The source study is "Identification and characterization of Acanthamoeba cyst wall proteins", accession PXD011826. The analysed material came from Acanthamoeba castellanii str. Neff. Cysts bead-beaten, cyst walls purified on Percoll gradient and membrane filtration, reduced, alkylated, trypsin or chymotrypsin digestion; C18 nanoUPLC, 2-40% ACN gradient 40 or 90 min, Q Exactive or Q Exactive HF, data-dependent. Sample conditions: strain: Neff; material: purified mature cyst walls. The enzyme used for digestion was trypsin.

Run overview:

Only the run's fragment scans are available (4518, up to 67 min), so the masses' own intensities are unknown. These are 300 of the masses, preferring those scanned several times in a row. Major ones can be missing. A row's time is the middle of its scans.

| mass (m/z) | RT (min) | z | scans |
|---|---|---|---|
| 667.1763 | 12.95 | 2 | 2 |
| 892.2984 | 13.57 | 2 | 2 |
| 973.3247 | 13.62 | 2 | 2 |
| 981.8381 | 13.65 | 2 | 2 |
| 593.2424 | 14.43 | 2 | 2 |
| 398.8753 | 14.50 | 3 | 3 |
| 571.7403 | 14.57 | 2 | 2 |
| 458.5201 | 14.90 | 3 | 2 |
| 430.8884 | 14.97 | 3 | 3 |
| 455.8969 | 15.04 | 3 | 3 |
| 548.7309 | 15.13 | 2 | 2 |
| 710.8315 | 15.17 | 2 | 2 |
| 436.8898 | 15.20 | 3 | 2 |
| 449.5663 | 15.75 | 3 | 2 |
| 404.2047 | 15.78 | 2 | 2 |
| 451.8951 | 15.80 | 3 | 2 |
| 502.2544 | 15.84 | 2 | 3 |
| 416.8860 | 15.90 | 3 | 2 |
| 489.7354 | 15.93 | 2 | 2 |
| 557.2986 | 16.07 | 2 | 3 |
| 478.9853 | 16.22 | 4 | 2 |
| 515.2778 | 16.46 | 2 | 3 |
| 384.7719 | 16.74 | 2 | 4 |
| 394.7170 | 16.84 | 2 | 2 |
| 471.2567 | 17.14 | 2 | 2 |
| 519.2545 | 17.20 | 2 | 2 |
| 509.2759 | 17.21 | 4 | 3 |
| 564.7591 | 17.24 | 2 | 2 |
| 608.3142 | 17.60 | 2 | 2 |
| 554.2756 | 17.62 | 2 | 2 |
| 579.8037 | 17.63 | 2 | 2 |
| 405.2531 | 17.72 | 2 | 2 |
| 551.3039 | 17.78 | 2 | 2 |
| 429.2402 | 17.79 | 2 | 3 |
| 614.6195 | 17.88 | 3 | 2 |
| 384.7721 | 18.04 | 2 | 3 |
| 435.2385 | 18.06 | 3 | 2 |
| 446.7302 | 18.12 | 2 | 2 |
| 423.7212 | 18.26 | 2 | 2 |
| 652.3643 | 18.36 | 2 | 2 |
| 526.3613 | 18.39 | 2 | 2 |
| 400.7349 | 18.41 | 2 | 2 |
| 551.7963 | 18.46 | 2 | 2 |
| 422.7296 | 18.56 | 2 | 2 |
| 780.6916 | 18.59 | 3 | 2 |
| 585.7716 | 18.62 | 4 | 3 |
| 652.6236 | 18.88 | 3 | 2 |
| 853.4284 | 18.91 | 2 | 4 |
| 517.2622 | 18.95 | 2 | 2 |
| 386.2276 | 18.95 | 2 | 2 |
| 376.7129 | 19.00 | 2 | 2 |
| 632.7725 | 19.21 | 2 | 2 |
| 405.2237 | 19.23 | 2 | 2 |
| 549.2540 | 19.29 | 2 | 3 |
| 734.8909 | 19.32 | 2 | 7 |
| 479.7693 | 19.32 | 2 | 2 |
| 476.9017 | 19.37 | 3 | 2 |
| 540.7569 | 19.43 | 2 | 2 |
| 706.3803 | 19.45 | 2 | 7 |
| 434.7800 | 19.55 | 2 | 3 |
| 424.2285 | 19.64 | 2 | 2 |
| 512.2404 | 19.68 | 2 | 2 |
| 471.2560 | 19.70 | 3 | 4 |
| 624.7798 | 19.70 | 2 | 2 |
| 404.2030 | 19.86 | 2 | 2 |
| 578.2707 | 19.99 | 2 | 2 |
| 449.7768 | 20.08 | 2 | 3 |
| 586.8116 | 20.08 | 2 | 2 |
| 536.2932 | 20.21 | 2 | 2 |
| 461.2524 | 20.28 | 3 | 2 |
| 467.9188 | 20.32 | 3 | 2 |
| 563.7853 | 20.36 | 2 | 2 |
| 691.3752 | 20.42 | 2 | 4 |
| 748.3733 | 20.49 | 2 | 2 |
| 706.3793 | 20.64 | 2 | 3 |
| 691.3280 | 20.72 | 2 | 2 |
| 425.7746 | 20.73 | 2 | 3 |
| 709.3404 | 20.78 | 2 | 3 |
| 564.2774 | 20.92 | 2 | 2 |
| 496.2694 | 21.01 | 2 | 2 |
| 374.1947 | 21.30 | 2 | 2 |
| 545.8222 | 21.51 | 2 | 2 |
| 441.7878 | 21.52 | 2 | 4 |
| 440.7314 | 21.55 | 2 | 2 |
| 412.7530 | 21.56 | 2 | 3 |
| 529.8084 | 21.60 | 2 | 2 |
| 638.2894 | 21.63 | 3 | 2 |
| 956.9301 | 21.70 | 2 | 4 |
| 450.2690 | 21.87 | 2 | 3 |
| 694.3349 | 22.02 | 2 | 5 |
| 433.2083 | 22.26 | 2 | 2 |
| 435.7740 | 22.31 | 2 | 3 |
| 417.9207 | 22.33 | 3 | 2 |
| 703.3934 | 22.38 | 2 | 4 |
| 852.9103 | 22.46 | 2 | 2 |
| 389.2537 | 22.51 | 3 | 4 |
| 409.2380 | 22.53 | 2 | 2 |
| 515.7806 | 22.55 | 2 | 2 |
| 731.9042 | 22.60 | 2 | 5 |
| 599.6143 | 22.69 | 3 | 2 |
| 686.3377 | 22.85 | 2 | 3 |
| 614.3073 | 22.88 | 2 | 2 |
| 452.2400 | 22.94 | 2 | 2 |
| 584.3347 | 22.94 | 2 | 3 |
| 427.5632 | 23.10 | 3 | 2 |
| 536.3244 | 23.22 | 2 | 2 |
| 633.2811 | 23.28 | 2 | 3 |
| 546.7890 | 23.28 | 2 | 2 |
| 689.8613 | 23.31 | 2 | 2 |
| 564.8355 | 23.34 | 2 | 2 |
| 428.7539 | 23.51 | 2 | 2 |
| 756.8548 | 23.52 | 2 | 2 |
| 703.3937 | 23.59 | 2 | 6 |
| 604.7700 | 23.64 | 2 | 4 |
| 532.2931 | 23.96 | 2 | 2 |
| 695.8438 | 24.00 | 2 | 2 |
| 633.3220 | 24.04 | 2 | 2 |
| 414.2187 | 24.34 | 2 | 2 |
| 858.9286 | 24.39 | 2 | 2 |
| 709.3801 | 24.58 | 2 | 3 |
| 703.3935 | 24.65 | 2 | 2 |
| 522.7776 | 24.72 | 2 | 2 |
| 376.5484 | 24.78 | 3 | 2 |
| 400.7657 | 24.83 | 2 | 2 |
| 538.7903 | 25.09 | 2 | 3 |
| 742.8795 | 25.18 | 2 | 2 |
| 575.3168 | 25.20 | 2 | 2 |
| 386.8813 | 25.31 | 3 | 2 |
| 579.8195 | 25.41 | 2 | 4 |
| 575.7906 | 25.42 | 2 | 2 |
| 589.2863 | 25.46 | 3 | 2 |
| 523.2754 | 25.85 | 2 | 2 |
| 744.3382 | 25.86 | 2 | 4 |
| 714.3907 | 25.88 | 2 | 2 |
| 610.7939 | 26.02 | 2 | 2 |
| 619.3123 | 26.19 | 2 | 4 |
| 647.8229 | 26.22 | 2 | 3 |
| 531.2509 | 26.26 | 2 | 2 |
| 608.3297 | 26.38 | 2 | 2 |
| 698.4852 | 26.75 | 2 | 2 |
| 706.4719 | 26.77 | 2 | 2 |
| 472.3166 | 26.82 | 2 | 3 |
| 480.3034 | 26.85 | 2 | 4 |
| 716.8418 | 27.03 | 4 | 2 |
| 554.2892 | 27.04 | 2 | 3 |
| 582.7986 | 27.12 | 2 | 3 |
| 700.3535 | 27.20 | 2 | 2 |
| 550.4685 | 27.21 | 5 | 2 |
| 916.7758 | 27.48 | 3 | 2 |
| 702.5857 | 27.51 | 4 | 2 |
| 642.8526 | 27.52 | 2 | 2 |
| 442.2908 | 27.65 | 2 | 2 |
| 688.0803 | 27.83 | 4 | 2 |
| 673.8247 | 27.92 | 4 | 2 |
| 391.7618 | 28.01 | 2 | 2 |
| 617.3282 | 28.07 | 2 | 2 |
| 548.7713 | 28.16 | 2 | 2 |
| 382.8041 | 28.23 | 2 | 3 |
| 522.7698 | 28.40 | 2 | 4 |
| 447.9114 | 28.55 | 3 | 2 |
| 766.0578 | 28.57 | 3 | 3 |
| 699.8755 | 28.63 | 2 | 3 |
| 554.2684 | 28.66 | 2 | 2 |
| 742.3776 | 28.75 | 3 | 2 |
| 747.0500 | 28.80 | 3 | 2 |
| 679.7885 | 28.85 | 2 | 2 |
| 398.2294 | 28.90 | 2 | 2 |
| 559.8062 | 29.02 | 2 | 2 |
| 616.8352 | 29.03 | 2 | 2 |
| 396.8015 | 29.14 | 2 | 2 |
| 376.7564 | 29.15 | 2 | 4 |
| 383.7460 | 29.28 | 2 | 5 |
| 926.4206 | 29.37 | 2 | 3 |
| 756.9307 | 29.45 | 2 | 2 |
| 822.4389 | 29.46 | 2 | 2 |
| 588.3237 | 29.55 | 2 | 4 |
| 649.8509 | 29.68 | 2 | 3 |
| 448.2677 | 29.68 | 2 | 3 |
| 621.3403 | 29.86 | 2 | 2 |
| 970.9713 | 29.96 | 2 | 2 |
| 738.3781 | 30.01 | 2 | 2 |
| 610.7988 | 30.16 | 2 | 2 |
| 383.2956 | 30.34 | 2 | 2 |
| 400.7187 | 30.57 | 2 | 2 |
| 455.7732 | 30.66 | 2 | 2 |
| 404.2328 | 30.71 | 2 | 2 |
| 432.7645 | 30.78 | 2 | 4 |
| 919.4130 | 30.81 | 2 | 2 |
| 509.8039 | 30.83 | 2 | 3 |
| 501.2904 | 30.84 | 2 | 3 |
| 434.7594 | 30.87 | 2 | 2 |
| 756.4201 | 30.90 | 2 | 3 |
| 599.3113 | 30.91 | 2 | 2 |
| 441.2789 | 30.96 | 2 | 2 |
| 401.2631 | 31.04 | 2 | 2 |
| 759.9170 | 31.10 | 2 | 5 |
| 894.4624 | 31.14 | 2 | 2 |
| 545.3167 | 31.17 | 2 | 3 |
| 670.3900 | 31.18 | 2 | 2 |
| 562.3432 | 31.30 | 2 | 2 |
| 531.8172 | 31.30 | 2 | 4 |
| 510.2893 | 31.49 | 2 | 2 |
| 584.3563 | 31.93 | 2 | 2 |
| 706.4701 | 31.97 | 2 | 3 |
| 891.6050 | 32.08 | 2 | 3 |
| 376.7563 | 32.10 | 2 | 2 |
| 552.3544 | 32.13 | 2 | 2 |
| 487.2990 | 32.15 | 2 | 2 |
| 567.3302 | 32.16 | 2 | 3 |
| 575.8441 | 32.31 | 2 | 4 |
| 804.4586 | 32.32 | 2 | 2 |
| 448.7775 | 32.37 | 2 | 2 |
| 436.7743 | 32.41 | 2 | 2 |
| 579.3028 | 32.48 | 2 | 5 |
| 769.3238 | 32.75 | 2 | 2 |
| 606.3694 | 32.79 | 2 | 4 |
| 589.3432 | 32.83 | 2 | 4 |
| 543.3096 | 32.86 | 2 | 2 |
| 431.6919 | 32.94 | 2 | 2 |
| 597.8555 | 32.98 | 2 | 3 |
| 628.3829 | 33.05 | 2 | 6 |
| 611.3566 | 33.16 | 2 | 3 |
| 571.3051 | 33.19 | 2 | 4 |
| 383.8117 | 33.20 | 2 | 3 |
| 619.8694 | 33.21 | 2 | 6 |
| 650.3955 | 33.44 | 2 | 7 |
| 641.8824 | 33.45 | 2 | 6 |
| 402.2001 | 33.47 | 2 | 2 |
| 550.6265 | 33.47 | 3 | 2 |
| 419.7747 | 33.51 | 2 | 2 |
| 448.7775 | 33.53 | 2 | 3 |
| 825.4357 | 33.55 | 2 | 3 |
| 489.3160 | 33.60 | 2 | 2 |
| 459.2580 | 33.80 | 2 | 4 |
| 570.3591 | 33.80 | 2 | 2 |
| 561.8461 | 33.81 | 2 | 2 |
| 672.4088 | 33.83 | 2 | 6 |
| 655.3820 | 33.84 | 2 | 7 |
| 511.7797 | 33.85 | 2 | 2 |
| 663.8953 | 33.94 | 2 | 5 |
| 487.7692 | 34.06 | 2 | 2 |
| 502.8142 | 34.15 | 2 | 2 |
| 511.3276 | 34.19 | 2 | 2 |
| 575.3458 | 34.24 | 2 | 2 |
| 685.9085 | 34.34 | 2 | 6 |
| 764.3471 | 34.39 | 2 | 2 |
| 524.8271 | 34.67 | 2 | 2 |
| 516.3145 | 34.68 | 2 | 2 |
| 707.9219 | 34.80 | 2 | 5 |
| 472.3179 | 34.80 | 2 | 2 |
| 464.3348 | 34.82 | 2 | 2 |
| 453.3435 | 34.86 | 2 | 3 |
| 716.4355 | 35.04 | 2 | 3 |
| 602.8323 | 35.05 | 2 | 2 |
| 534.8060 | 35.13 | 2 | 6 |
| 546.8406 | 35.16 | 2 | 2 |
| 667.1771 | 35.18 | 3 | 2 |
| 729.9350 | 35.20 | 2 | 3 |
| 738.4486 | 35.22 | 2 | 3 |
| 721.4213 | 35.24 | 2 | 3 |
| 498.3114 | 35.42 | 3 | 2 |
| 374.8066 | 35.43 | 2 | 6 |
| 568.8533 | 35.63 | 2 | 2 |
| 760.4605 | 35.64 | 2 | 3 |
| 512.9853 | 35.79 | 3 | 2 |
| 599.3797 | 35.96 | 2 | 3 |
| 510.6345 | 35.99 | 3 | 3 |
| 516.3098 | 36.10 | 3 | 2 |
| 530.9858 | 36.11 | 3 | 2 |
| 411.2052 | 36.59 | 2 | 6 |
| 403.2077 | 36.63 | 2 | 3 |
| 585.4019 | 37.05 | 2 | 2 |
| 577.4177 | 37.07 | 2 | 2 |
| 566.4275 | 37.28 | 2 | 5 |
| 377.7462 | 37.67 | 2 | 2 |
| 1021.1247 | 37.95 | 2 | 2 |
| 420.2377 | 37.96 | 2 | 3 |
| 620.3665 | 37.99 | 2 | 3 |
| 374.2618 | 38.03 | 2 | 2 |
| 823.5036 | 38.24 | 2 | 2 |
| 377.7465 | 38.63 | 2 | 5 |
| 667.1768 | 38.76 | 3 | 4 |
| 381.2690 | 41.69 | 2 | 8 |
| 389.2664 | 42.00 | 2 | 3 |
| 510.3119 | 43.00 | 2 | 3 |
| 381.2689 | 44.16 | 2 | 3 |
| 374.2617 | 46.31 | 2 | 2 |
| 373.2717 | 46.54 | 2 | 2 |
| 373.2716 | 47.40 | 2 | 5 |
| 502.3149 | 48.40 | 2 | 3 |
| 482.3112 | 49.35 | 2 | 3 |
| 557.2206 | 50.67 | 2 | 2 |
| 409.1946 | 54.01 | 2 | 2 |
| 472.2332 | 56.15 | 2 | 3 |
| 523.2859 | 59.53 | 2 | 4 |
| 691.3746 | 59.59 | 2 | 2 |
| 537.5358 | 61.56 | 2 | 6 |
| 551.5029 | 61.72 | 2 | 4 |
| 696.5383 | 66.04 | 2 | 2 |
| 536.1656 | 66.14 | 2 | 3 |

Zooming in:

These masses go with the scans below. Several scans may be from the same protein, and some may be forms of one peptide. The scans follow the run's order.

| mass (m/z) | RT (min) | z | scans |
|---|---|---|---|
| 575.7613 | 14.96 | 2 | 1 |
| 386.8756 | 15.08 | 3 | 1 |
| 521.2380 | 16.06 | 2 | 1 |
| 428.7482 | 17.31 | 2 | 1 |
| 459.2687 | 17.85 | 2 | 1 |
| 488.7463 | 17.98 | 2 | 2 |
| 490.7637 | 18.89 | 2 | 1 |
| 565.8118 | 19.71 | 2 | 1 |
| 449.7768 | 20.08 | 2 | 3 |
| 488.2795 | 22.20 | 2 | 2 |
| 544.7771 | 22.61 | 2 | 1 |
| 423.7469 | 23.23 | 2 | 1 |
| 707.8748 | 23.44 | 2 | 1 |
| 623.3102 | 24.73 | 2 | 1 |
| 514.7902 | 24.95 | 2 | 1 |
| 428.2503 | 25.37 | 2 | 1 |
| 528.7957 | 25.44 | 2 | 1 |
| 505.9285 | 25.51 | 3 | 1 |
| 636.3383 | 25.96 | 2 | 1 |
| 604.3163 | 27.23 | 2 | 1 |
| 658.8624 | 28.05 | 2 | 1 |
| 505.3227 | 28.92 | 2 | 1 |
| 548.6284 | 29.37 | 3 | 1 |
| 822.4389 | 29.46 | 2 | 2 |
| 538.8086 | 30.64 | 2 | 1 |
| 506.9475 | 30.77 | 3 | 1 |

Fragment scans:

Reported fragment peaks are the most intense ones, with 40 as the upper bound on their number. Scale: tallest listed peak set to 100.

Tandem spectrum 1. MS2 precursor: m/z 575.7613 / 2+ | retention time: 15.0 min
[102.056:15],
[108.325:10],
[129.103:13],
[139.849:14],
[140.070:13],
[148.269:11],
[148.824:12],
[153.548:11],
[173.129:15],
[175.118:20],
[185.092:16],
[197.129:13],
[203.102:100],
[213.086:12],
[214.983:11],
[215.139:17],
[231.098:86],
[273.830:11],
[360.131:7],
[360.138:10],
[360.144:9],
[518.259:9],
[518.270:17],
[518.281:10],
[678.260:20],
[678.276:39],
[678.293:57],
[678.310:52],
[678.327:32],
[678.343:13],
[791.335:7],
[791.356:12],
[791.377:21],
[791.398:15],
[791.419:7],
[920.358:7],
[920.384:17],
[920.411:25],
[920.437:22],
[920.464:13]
Peak annotations:
175.12	y1 +R
518.27	y5
678.29	y6 +C(+57.02)
791.38	y7 +I
920.41	y8 +E
231.10	b2 +TE
360.14	b3 +E
213.09	b2-H2O
203.10	a2
102.06	Imm-E
Possible sequences:
1. TEEIC(+57.02)SGAQR (fairly confident)

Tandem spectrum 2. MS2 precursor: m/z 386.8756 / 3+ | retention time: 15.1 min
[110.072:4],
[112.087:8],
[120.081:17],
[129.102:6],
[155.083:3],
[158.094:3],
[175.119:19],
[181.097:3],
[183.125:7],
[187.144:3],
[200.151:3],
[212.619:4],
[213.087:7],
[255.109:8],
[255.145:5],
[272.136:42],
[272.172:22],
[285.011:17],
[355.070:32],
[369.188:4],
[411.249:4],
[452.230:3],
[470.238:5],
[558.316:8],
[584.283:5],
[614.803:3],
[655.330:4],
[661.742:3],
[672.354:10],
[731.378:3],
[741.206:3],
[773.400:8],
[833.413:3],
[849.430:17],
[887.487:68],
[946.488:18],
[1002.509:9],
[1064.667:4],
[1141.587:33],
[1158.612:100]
Peak annotations:
175.12	y1 +R
272.17	y2 +P
887.49	y7
1002.51	y8 +D
272.14	b2 +RD
369.19	b3 +P
470.24	b4 +T
584.28	b5 +N
158.09	y1-NH3
255.15	y2-NH3
411.25	y3-NH3
558.32	y4-NH3
672.35	y5-NH3
773.40	y6-NH3
255.11	b2-NH3
452.23	b4-H2O
1158.61	precursor
213.09	int DP
112.09	Imm-R-NH3
120.08	Imm-F
Possible sequences:
1. RDPTNFRPR (confident)

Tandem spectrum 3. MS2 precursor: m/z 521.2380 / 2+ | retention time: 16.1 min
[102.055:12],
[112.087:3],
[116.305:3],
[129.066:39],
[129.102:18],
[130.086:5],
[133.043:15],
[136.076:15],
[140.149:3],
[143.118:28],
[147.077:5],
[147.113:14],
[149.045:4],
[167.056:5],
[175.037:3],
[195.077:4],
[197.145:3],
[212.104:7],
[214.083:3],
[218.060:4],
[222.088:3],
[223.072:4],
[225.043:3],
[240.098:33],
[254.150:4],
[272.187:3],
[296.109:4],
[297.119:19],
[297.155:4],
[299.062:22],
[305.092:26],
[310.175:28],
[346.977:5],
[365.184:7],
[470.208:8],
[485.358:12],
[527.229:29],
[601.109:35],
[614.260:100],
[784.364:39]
Peak annotations:
147.11	y1 +K
310.18	y2 +Y
470.21	y3 +C(+57.02)
527.23	y4 +G
614.26	y5 +S
784.36	y7 +GI
129.10	y1-H2O
130.09	y1-NH3
240.10	b2-H2O
297.12	b3-H2O
102.06	a1
218.06	int GC(+57.02)
305.09	int SGC(+57.02)
133.04	Imm-C(cam)
136.08	Imm-Y
Possible sequences:
1. EQGISGC(+57.02)YK (confident)

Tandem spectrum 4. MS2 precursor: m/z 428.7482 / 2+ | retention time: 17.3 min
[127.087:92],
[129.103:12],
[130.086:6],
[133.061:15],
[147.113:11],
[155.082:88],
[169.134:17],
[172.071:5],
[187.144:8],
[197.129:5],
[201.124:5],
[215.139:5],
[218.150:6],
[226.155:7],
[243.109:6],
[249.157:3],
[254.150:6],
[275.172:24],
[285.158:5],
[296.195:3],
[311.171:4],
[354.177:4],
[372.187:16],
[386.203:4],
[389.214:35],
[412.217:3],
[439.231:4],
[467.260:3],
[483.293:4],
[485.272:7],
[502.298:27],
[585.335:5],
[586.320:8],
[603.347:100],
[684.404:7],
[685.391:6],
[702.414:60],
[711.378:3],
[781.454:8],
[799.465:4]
Peak annotations:
147.11	y1 +K
218.15	y2 +A
275.17	y3 +G
389.21	y4 +N
502.30	y5 +L
603.35	y6 +T
702.41	y7 +V
799.47	y8 +P
155.08	b2 +GP
254.15	b3 +V
129.10	y1-H2O
130.09	y1-NH3
201.12	y2-NH3
372.19	y4-NH3
485.27	y5-NH3
585.34	y6-H2O
586.32	y6-NH3
684.40	y7-H2O
685.39	y7-NH3
781.45	y8-H2O
127.09	a2
226.16	a3
169.13	int PV-CO
172.07	int NG
187.14	int TL-CO
197.13	int PV
215.14	int TL
243.11	int NGA
285.16	int LNG
386.20	int TLNG
Possible sequences:
1. GPVTLNGAK (confident)

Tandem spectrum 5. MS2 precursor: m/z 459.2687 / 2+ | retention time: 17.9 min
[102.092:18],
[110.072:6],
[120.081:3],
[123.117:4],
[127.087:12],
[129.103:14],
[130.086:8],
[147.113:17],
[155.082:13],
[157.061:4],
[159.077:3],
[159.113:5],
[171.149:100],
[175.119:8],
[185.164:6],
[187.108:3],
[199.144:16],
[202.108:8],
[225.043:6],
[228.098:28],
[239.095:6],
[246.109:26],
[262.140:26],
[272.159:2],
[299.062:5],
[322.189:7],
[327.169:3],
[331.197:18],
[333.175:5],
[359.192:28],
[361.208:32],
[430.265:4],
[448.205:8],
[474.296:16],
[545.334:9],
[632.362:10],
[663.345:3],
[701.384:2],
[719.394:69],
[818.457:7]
Peak annotations:
147.11	y1 +K
262.14	y2 +D
361.21	y3 +V
474.30	y4 +I
545.33	y5 +A
632.36	y6 +S
719.39	y7 +S
818.46	y8 +V
199.14	b2 +VV
129.10	y1-H2O
130.09	y1-NH3
701.38	y7-H2O
171.15	a2
159.08	int SA
159.11	int VS-CO
187.11	int VS
228.10	int SSA-H2O
246.11	int SSA
272.16	int SAI
359.19	int SSAI
Possible sequences:
1. VVSSAIVDK (confident)

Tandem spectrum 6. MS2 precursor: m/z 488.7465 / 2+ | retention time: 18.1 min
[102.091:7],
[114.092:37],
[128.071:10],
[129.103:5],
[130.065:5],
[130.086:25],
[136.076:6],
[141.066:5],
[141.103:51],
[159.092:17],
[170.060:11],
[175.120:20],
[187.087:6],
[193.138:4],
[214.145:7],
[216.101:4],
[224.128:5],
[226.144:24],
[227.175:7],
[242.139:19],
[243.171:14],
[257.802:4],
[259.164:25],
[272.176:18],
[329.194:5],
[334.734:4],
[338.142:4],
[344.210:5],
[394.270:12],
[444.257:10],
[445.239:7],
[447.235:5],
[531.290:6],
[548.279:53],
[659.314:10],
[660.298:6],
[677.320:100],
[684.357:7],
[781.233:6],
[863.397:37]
Peak annotations:
175.12	y1 +R
447.24	y4 +GTN
548.28	y5 +T
677.32	y6 +E
863.40	y7 +W
659.31	y6-H2O
660.30	y6-NH3
272.18	a2
159.09	Imm-W
Possible sequences:
1. IWETGTNR (confident)

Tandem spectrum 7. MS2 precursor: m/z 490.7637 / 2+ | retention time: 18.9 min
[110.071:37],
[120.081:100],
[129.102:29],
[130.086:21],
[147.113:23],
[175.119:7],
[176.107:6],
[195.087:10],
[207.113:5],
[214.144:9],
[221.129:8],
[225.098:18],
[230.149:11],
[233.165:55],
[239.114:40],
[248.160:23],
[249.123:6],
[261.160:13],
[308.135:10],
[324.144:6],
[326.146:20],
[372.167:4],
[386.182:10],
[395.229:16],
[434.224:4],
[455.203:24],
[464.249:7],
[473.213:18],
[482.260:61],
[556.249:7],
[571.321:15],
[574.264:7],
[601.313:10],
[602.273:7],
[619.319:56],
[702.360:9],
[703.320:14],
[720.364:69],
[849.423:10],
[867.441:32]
Peak annotations:
147.11	y1 +K
248.16	y2 +T
395.23	y3 +F
482.26	y4 +S
619.32	y5 +H
720.36	y6 +T
867.44	y7 +F
434.22	y7 2+
261.16	b2 +IF
129.10	y1-H2O
130.09	y1-NH3
230.15	y2-H2O
464.25	y4-H2O
601.31	y5-H2O
702.36	y6-H2O
849.42	y7-H2O
233.17	a2
221.13	int FT-CO
225.10	int HS
239.11	int TH
249.12	int FT
308.14	int THS-H2O
326.15	int THS
372.17	int HSF
386.18	int FTH
473.21	int FTHS
110.07	Imm-H
120.08	Imm-F
Possible sequences:
1. IFTHSFTK (confident)

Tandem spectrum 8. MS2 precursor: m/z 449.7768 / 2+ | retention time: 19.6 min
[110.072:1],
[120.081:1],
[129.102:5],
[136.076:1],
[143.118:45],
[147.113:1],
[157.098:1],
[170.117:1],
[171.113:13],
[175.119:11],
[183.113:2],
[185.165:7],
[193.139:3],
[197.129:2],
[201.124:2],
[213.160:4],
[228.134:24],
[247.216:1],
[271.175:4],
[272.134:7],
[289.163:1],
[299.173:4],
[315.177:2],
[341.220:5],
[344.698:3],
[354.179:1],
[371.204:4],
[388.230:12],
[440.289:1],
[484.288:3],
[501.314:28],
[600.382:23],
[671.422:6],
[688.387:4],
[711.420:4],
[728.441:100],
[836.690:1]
Peak annotations:
175.12	y1 +R
289.16	y2 +N
388.23	y3 +V
501.31	y4 +I
600.38	y5 +V
671.42	y6 +A
728.44	y7 +G
171.11	b2 +AV
228.13	b3 +G
299.17	b4 +A
272.13	y2-NH3
371.20	y3-NH3
484.29	y4-NH3
711.42	y7-NH3
143.12	a2
271.18	a4
129.10	int VG-CO
157.10	int VG
185.17	int VI-CO
213.16	int VI
341.22	int GAVI
Possible sequences:
1. AVGAVIVNR (confident)

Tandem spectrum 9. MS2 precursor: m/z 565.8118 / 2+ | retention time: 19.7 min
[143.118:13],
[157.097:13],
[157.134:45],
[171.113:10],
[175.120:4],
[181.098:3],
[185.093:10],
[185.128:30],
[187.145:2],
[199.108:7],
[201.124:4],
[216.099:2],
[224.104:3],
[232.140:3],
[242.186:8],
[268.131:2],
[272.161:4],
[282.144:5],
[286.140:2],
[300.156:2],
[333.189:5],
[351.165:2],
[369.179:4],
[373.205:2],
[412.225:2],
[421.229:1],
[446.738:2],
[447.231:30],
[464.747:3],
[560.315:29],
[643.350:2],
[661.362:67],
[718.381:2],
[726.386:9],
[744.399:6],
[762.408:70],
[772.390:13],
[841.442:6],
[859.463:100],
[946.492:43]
Peak annotations:
175.12	y1 +R
232.14	y2 +G
333.19	y3 +T
447.23	y4 +N
560.32	y5 +I
661.36	y6 +T
762.41	y7 +T
859.46	y8 +P
946.49	y9 +S
185.13	b2 +AL
272.16	b3 +S
643.35	y6-H2O
744.40	y7-H2O
421.23	y8-H2O 2+
464.75	y9-H2O 2+
157.13	a2
157.10	int SP-CO
171.11	int PT-CO
181.10	int PT-H2O
185.09	int SP
199.11	int PT
201.12	int LS
216.10	int NT
268.13	int SPT-H2O
282.14	int PTT-H2O
286.14	int SPT
300.16	int PTT
Possible sequences:
1. ALSPTTINTGR (confident)

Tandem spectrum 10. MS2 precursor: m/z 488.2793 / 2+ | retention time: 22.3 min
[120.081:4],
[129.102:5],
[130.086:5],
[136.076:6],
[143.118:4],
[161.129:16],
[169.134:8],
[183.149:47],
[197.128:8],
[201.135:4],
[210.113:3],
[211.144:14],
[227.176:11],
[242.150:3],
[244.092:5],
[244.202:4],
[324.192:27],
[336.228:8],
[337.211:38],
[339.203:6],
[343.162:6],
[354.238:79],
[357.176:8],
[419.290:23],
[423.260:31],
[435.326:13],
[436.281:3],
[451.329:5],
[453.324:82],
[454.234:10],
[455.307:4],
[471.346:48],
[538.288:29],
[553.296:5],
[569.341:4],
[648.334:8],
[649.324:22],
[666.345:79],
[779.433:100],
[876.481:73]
Peak annotations: no ion series assigned
Possible sequences: none found

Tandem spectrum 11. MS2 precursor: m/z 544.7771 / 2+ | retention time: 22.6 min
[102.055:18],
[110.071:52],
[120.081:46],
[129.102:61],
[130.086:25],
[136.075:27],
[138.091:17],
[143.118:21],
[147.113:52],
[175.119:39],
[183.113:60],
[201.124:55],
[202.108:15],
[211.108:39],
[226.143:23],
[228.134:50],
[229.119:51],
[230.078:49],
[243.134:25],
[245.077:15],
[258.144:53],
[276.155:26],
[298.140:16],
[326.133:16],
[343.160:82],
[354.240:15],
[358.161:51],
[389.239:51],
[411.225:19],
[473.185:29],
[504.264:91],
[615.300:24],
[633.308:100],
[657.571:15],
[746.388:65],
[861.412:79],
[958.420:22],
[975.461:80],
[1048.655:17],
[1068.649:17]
Peak annotations:
147.11	y1 +K
276.16	y2 +E
389.24	y3 +L
504.26	y4 +D
633.31	y5 +E
746.39	y6 +I
861.41	y7 +D
975.46	y8 +N
228.13	b2 +IN
343.16	b3 +D
129.10	y1-H2O
130.09	y1-NH3
258.14	y2-H2O
615.30	y5-H2O
211.11	b2-NH3
326.13	b3-NH3
201.12	int DI-CO
229.12	int DI
230.08	int ND
243.13	int IE
245.08	int ED
358.16	int DIE
473.19	int DIED
102.06	Imm-E
Possible sequences:
1. INDIEDLEK (confident)

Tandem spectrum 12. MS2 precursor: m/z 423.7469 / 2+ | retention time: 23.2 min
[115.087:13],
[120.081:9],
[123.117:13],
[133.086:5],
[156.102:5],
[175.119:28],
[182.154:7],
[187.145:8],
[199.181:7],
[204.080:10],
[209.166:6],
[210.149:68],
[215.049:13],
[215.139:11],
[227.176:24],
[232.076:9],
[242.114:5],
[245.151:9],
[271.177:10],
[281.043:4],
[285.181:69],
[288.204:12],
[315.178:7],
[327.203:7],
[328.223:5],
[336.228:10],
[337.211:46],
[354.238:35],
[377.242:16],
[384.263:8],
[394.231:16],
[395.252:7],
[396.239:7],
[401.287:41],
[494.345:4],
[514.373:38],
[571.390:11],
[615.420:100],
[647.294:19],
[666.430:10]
Peak annotations:
175.12	y1 +R
288.20	y2 +L
401.29	y3 +L
514.37	y4 +I
615.42	y5 +T
232.08	b2 +AC(+57.02)
271.18	y2-NH3
384.26	y3-NH3
204.08	a2
328.22	int TIL
Possible sequences:
1. AC(+57.02)TILLR (confident)

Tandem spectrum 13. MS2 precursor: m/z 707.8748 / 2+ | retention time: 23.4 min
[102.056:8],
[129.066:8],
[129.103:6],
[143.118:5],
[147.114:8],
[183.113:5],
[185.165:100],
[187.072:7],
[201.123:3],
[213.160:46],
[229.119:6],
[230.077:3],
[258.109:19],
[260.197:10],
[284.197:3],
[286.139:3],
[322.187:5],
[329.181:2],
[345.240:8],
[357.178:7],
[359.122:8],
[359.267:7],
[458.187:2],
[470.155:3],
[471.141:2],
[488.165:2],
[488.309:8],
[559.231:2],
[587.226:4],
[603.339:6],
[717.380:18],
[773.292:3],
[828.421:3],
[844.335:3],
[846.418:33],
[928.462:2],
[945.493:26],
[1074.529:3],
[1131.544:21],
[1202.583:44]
Peak annotations:
147.11	y1 +K
260.20	y2 +L
359.27	y3 +V
488.31	y4 +E
603.34	y5 +D
717.38	y6 +N
846.42	y7 +E
945.49	y8 +V
1074.53	y9 +E
1131.54	y10 +G
1202.58	y11 +A
213.16	b2 +LV
284.20	b3 +A
129.10	y1-H2O
828.42	y7-H2O
928.46	y8-NH3
185.17	a2
129.07	int AG
187.07	int GE
201.12	int EV-CO
229.12	int EV
230.08	int ND
258.11	int AGE
286.14	int GEV
357.18	int VAGE
359.12	int END
458.19	int VEND
488.17	int ENDE
102.06	Imm-E
Possible sequences:
1. LVAGEVENDEVLK (confident)

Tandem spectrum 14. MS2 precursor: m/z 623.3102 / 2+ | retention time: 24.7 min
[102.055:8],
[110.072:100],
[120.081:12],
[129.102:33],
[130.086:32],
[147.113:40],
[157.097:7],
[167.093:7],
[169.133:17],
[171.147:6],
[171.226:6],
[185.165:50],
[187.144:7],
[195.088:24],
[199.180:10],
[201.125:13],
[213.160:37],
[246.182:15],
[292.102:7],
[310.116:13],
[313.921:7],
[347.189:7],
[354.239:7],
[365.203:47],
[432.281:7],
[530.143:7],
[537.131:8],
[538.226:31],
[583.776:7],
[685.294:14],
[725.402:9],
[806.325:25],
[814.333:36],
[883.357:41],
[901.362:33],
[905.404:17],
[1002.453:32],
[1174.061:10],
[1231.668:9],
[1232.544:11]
Peak annotations:
147.11	y1 +K
246.18	y2 +V
432.28	y4 +SV
195.09	b2 +HG
310.12	b3 +D
538.23	b5 +ID
685.29	b6 +F
814.33	b7 +E
901.36	b8 +S
129.10	y1-H2O
130.09	y1-NH3
292.10	b3-H2O
883.36	b8-H2O
167.09	a2
102.06	Imm-E
110.07	Imm-H
120.08	Imm-F
Possible sequences:
1. HGDIDFESVVK (confident)

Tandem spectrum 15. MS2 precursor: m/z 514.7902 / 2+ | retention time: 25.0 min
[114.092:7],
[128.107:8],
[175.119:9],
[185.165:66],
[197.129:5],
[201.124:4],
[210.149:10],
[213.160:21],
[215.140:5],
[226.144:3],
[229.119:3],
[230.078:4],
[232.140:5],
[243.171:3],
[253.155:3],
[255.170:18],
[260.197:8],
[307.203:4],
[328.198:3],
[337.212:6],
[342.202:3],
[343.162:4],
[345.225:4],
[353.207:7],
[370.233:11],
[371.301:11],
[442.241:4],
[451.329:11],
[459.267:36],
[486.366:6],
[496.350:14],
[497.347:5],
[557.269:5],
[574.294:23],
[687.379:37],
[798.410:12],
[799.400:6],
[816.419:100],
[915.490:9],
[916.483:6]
Peak annotations:
175.12	y1 +R
232.14	y2 +G
345.23	y3 +L
459.27	y4 +N
574.29	y5 +D
687.38	y6 +I
816.42	y7 +E
915.49	y8 +V
213.16	b2 +LV
342.20	b3 +E
328.20	y3-NH3
442.24	y4-NH3
557.27	y5-NH3
798.41	y7-H2O
799.40	y7-NH3
185.17	a2
201.12	int VE-CO
229.12	int VE
230.08	int DN
343.16	int IDN
Possible sequences:
1. LVEIDNLGR (confident)

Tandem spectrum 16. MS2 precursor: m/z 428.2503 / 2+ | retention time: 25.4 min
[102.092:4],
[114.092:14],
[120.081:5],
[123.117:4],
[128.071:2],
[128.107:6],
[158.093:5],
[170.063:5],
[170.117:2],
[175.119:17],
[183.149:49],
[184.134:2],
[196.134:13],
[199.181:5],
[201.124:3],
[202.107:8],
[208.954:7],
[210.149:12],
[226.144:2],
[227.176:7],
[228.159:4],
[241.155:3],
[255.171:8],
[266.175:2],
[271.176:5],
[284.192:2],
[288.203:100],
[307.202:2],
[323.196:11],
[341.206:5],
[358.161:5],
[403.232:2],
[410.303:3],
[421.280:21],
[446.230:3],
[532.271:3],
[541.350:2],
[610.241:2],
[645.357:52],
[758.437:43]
Peak annotations:
175.12	y1 +R
288.20	y2 +I
403.23	y3 +D
532.27	y4 +E
645.36	y5 +L
758.44	y6 +L
158.09	y1-NH3
271.18	y2-NH3
183.15	a2
199.18	int LL-CO
227.18	int LL
358.16	int LED
Possible sequences:
1. PLLEDIR (leaning)
2. PLIEDLR (doubtful)
Mass alone cannot separate the I and L versions.

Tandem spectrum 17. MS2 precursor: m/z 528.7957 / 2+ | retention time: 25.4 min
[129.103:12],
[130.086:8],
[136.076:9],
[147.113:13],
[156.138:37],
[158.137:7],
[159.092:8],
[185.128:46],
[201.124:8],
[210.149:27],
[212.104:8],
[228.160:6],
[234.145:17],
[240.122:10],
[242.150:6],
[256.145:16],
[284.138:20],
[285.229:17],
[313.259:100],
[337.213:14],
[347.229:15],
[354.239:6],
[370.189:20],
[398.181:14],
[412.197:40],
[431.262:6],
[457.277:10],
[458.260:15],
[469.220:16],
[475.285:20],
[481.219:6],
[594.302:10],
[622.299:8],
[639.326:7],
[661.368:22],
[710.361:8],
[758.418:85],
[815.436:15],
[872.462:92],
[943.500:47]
Peak annotations:
147.11	y1 +K
234.15	y2 +S
347.23	y3 +L
475.29	y4 +Q
661.37	y5 +W
758.42	y6 +P
815.44	y7 +G
872.46	y8 +G
943.50	y9 +A
185.13	b2 +LA
242.15	b3 +G
710.36	b7
129.10	y1-H2O
130.09	y1-NH3
457.28	y4-H2O
458.26	y4-NH3
201.12	int LS
212.10	int GGP
256.15	int PW-CO
284.14	int PW
398.18	int GGPW
412.20	int PWQ
469.22	int GPWQ
159.09	Imm-W
Possible sequences:
1. LAGGPWQLSK (confident)

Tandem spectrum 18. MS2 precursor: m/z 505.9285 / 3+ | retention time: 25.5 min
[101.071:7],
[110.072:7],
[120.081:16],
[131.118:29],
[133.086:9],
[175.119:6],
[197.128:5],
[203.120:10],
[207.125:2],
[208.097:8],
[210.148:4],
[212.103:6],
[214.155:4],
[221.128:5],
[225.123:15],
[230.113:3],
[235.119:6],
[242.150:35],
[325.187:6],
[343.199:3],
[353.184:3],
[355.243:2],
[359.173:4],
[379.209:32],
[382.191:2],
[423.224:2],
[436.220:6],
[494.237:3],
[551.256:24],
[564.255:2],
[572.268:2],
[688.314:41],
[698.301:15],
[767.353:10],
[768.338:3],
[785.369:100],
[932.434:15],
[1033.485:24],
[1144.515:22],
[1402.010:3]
Peak annotations:
175.12	y1 +R
379.21	y3 +GF
494.24	y4 +D
551.26	y5 +G
688.31	y6 +H
785.37	y7 +P
932.43	y8 +F
1033.49	y9 +T
242.15	b2 +LQ
767.35	y7-H2O
768.34	y7-NH3
1144.52	y10-NH3
572.27	y10-H2O 2+
225.12	b2-NH3
214.16	a2
207.13	int PH-CO
212.10	int QT-H2O
230.11	int QT
235.12	int PH
325.19	int IQT-H2O
343.20	int IQT
101.07	Imm-Q
110.07	Imm-H
120.08	Imm-F
Possible sequences:
1. LQIQTFPHGDGFR (confident)

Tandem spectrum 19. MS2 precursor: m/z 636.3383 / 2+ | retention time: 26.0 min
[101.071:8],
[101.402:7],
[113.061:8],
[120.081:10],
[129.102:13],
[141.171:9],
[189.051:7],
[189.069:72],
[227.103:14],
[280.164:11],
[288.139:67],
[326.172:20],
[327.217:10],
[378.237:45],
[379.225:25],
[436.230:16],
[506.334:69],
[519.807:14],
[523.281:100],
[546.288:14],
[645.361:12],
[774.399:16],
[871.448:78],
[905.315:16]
Peak annotations:
546.29	y5
645.36	y6 +V
774.40	y7 +E
871.45	y8 +P
436.23	y8 2+
189.07	b2 +MG
288.14	b3 +V
129.10	y1-H2O
227.10	int PE
326.17	int PEV
101.07	Imm-Q
Possible sequences:
1. MGVLPEVAQAEK (confident)

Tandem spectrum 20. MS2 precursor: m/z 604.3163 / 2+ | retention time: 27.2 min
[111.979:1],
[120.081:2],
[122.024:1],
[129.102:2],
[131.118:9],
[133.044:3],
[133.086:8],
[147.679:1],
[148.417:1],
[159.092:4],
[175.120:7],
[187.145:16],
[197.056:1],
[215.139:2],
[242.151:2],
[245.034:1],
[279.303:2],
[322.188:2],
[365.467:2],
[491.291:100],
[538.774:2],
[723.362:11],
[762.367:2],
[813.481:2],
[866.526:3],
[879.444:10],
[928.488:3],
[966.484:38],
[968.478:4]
Peak annotations:
175.12	y1 +R
322.19	y2 +F
723.36	y5 +C(+57.02)QL
879.44	y7 +GV
966.48	y8 +S
242.15	b2 +IQ
538.77	y9-H2O 2+
120.08	Imm-F
133.04	Imm-C(cam)
Possible sequences:
1. IQSGVC(+57.02)QLFR (confident)

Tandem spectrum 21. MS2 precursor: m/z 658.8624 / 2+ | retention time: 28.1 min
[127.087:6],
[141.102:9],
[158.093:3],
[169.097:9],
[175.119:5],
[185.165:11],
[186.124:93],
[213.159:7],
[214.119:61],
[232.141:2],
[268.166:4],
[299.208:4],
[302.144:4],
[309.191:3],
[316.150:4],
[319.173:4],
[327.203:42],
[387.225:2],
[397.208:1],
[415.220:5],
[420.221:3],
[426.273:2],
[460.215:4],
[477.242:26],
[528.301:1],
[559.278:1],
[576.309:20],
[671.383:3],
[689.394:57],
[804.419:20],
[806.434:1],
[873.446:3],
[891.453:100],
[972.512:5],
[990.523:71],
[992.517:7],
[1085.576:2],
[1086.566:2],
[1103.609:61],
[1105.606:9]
Peak annotations:
175.12	y1 +R
232.14	y2 +G
319.17	y3 +S
420.22	y4 +T
477.24	y5 +G
576.31	y6 +V
689.39	y7 +L
804.42	y8 +D
891.45	y9 +S
990.52	y10 +V
1103.61	y11 +L
214.12	b2 +NV
327.20	b3 +L
426.27	b4 +V
1085.58	b11
158.09	y1-NH3
302.14	y3-NH3
460.22	y5-NH3
559.28	y6-NH3
671.38	y7-H2O
873.45	y9-H2O
972.51	y10-H2O
309.19	b3-H2O
186.12	a2
299.21	a3
185.17	int VL-CO
213.16	int VL
316.15	int SDL
415.22	int LVSD
Possible sequences:
1. NVLVSDLVGTSGR (confident)

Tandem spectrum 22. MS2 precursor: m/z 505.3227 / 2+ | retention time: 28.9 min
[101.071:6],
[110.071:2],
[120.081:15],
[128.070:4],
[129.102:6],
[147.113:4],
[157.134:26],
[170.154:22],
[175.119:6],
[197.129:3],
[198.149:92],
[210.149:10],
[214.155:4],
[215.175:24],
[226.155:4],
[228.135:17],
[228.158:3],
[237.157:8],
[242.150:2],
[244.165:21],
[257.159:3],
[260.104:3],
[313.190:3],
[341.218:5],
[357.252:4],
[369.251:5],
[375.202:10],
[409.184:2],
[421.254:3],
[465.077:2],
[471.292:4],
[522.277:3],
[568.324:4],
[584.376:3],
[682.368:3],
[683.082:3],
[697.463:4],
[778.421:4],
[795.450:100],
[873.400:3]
Peak annotations:
147.11	y1 +K
244.17	y2 +P
357.25	y3 +L
471.29	y4 +N
584.38	y5 +I
697.46	y6 +I
313.19	b3 +AIQ
129.10	y1-H2O
226.16	y2-H2O
157.13	a2
101.07	Imm-Q
Possible sequences:
1. AIQIINLPK (confident)

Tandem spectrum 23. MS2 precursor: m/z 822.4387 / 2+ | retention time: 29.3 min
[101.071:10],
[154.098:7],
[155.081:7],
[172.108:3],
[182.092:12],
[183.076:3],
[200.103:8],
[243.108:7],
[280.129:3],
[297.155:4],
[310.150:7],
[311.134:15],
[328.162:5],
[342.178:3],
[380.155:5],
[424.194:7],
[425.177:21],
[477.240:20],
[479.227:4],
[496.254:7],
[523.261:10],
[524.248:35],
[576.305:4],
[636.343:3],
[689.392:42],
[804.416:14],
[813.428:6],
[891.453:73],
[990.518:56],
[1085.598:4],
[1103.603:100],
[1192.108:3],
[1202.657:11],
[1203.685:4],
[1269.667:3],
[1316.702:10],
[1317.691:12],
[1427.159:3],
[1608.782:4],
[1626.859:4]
Against scan 21, the neutral mass is about 327.15 Da heavier. The peaks in common include that scan's y5, y6, y7, y8, y9, y10 and y11.
Peak annotations:
477.24	y5
576.31	y6 +V
689.39	y7 +L
804.42	y8 +D
891.45	y9 +S
990.52	y10 +V
1103.60	y11 +L
1202.66	y12 +V
1316.70	y13 +N
200.10	b2 +QA
328.16	b3 +Q
1085.60	y11-H2O
182.09	b2-H2O
183.08	b2-NH3
310.15	b3-H2O
311.13	b3-NH3
424.19	b4-H2O
425.18	b4-NH3
523.26	b5-H2O
524.25	b5-NH3
636.34	b6-H2O
101.07	a1
172.11	a2
813.43	precursor-H2O 2+
243.11	int QN
342.18	int QNV
Possible sequences:
1. QAQNVLVSDLVGTSGR (confident)

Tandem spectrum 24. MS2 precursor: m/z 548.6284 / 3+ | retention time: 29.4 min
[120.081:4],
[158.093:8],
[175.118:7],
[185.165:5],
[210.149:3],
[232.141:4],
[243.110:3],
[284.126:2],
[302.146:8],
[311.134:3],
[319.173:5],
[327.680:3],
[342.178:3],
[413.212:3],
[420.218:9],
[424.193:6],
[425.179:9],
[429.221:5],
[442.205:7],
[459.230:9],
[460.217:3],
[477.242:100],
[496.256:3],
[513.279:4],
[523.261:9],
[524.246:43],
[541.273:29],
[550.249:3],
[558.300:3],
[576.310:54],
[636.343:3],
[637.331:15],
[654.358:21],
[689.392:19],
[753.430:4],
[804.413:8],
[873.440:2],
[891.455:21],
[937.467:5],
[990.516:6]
The same neutral mass as scan 23, at another charge and at about the same time. Recurring here: that scan's y5, y6, y7, y8, y9 and y10.
Peak annotations:
175.12	y1 +R
232.14	y2 +G
319.17	y3 +S
420.22	y4 +T
477.24	y5 +G
576.31	y6 +V
689.39	y7 +L
804.41	y8 +D
891.46	y9 +S
990.52	y10 +V
442.21	b4
541.27	b5 +V
654.36	b6 +L
753.43	b7 +V
158.09	y1-NH3
302.15	y3-NH3
459.23	y5-H2O
460.22	y5-NH3
558.30	y6-H2O
873.44	y9-H2O
311.13	b3-NH3
424.19	b4-H2O
425.18	b4-NH3
523.26	b5-H2O
524.25	b5-NH3
636.34	b6-H2O
637.33	b6-NH3
937.47	b9-H2O
513.28	a5
243.11	int QN
342.18	int QNV
413.21	int AQNV
Possible sequences:
1. QAQNVLVSDLVGTSGR (confident)

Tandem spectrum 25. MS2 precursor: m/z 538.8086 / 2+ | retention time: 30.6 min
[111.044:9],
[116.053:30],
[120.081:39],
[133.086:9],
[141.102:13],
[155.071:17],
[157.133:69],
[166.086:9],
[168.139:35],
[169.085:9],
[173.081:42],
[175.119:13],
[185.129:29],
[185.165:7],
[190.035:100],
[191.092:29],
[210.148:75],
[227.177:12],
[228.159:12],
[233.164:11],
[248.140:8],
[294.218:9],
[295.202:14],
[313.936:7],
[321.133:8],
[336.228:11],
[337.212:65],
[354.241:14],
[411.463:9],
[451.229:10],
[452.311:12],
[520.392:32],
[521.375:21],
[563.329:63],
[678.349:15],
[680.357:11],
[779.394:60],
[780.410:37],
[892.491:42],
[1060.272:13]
Peak annotations:
175.12	y1 +R
563.33	y4 +QFL
892.49	y7 +LTD
185.13	b2 +AL
157.13	a2
120.08	Imm-F
Possible sequences:
1. ALLTDQFLR (fairly confident)

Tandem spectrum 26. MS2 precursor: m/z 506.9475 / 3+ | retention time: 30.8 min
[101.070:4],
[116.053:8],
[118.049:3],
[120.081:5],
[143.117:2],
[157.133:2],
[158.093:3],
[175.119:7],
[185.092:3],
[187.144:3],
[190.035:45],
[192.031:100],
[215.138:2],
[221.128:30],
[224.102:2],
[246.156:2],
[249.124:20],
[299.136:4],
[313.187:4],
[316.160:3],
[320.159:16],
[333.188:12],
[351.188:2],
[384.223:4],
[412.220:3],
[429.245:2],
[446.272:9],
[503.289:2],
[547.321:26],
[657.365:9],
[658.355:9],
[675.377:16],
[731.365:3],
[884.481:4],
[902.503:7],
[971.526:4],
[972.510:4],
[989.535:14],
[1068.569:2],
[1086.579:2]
Peak annotations:
175.12	y1 +R
246.16	y2 +A
333.19	y3 +S
446.27	y4 +L
547.32	y5 +T
675.38	y6 +Q
902.50	y9 +GGL
989.54	y10 +S
1086.58	y11 +P
249.12	b2 +TF
320.16	b3 +A
731.37	b8
972.51	b10 +LQ
158.09	y1-NH3
316.16	y3-NH3
429.25	y4-NH3
657.37	y6-H2O
658.36	y6-NH3
884.48	y9-H2O
971.53	y10-H2O
1068.57	y11-H2O
221.13	a2
185.09	int PS
187.14	int TL-CO
215.14	int TL
299.14	int PSGG
412.22	int PSGGL
101.07	Imm-Q
120.08	Imm-F
Possible sequences:
1. TFALPSGGLQTLSAR (confident)

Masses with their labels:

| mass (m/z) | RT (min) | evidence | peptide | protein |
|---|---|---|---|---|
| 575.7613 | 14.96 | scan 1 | TEEIC(+57.02)SGAQR | aspartate--tRNA ligase (L8GWY1) |
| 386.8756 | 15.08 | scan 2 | RDPTNFRPR | Ribonuclease L inhibitor family protein (L8GQH0) |
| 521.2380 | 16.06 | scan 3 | EQGISGC(+57.02)YK | Citrate transport family protein (L8H359) |
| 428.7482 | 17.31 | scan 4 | GPVTLNGAK | Uncharacterized protein (L8HAX9) |
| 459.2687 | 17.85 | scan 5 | VVSSAIVDK | 26S proteasome AAAATPase subunit RPT4a, putative (L8GZM9) |
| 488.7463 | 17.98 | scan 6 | IWETGTNR | Uncharacterized protein (L8HAX9) |
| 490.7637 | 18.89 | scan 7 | IFTHSFTK | Uncharacterized protein (L8HAX9) |
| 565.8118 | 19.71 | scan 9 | ALSPTTINTGR | Transport protein Sec61 alpha subunit, putative (L8HC03) |
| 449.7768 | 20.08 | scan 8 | AVGAVIVNR | T-complex protein 1 subunit gamma (L8GYS4) |
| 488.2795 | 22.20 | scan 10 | no label | - |
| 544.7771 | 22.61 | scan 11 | INDIEDLEK | Uncharacterized protein (L8GZG7) |
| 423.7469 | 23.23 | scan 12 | AC(+57.02)TILLR | T-complex protein 1 subunit gamma (L8GYS4) |
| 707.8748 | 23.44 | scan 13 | LVAGEVENDEVLK | Transmembrane protein (L8GS80) |
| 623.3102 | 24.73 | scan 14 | HGDIDFESVVK | 26S proteasome AAAATPase subunit RPT4a, putative (L8GZM9) |
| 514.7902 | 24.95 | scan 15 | LVEIDNLGR | Transmembrane protein (L8GS80) |
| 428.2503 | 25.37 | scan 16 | PLLEDIR (I or L uncertain) | WH2 motif domain containing protein (L8GE17) |
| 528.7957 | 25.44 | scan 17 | LAGGPWQLSK | Uncharacterized protein (L8GZG7) |
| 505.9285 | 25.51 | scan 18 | LQIQTFPHGDGFR | Uncharacterized protein (L8GZG7) |
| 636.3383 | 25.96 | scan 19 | MGVLPEVAQAEK | Transport protein Sec61 alpha subunit, putative (L8HC03) |
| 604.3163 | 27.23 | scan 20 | IQSGVC(+57.02)QLFR | aspartate--tRNA ligase (L8GWY1) |
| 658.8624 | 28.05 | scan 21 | NVLVSDLVGTSGR | Uncharacterized protein (L8HEE2) |
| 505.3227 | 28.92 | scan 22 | AIQIINLPK | Ribonuclease L inhibitor family protein (L8GQH0) |
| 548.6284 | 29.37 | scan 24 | QAQNVLVSDLVGTSGR | Uncharacterized protein (L8HEE2) |
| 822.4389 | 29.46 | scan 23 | QAQNVLVSDLVGTSGR | Uncharacterized protein (L8HEE2) |
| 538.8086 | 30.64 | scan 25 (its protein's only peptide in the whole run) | ALLTDQFLR | NADH:ubiquinone reductase (non-electrogenic) (L8H9D8) (rests on one peptide) |
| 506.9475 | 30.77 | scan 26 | TFALPSGGLQTLSAR | Uncharacterized protein (L8HEE2) |

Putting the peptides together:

- Scans 1 and 20: 2 peptides of aspartate--tRNA ligase (ACA1_062480, L8GWY1). These scans cover residues 324-333 and 548-557 of its 627 residues.
- Scans 2 and 22: 2 peptides of Ribonuclease L inhibitor family protein (ACA1_325180, L8GQH0). These scans cover residues 77-85 and 579-587 of its 613 residues.
- Scans 4, 6 and 7: 3 peptides of Uncharacterized protein (ACA1_253470, L8HAX9). These scans cover residues 22-30 and 44-59 of its 259 residues.
- Scans 5 and 14: 2 peptides of 26S proteasome AAAATPase subunit RPT4a, putative (ACA1_315060, L8GZM9). These scans cover residues 200-208 and 325-335 of its 391 residues.
- Scans 8 and 12: 2 peptides of T-complex protein 1 subunit gamma (ACA1_064700, L8GYS4). These scans cover residues 324-332 and 369-375 of its 530 residues.
- Scans 9 and 19: 2 peptides of Transport protein Sec61 alpha subunit, putative (ACA1_149400, L8HC03). These scans cover residues 1-12 and 184-194 of its 462 residues.
- Scans 11, 17 and 18: 3 peptides of Uncharacterized protein (ACA1_207500, L8GZG7). These scans cover residues 64-76, 200-209 and 291-299 of its 412 residues.
- Scans 13 and 15: 2 peptides of Transmembrane protein (ACA1_078480, L8GS80). These scans cover residues 139-160 of its 269 residues.
- Scans 21, 23, 24 and 26: 3 peptides of Uncharacterized protein (ACA1_149440, L8HEE2). These scans cover residues 36-51 and 126-140 of its 347 residues.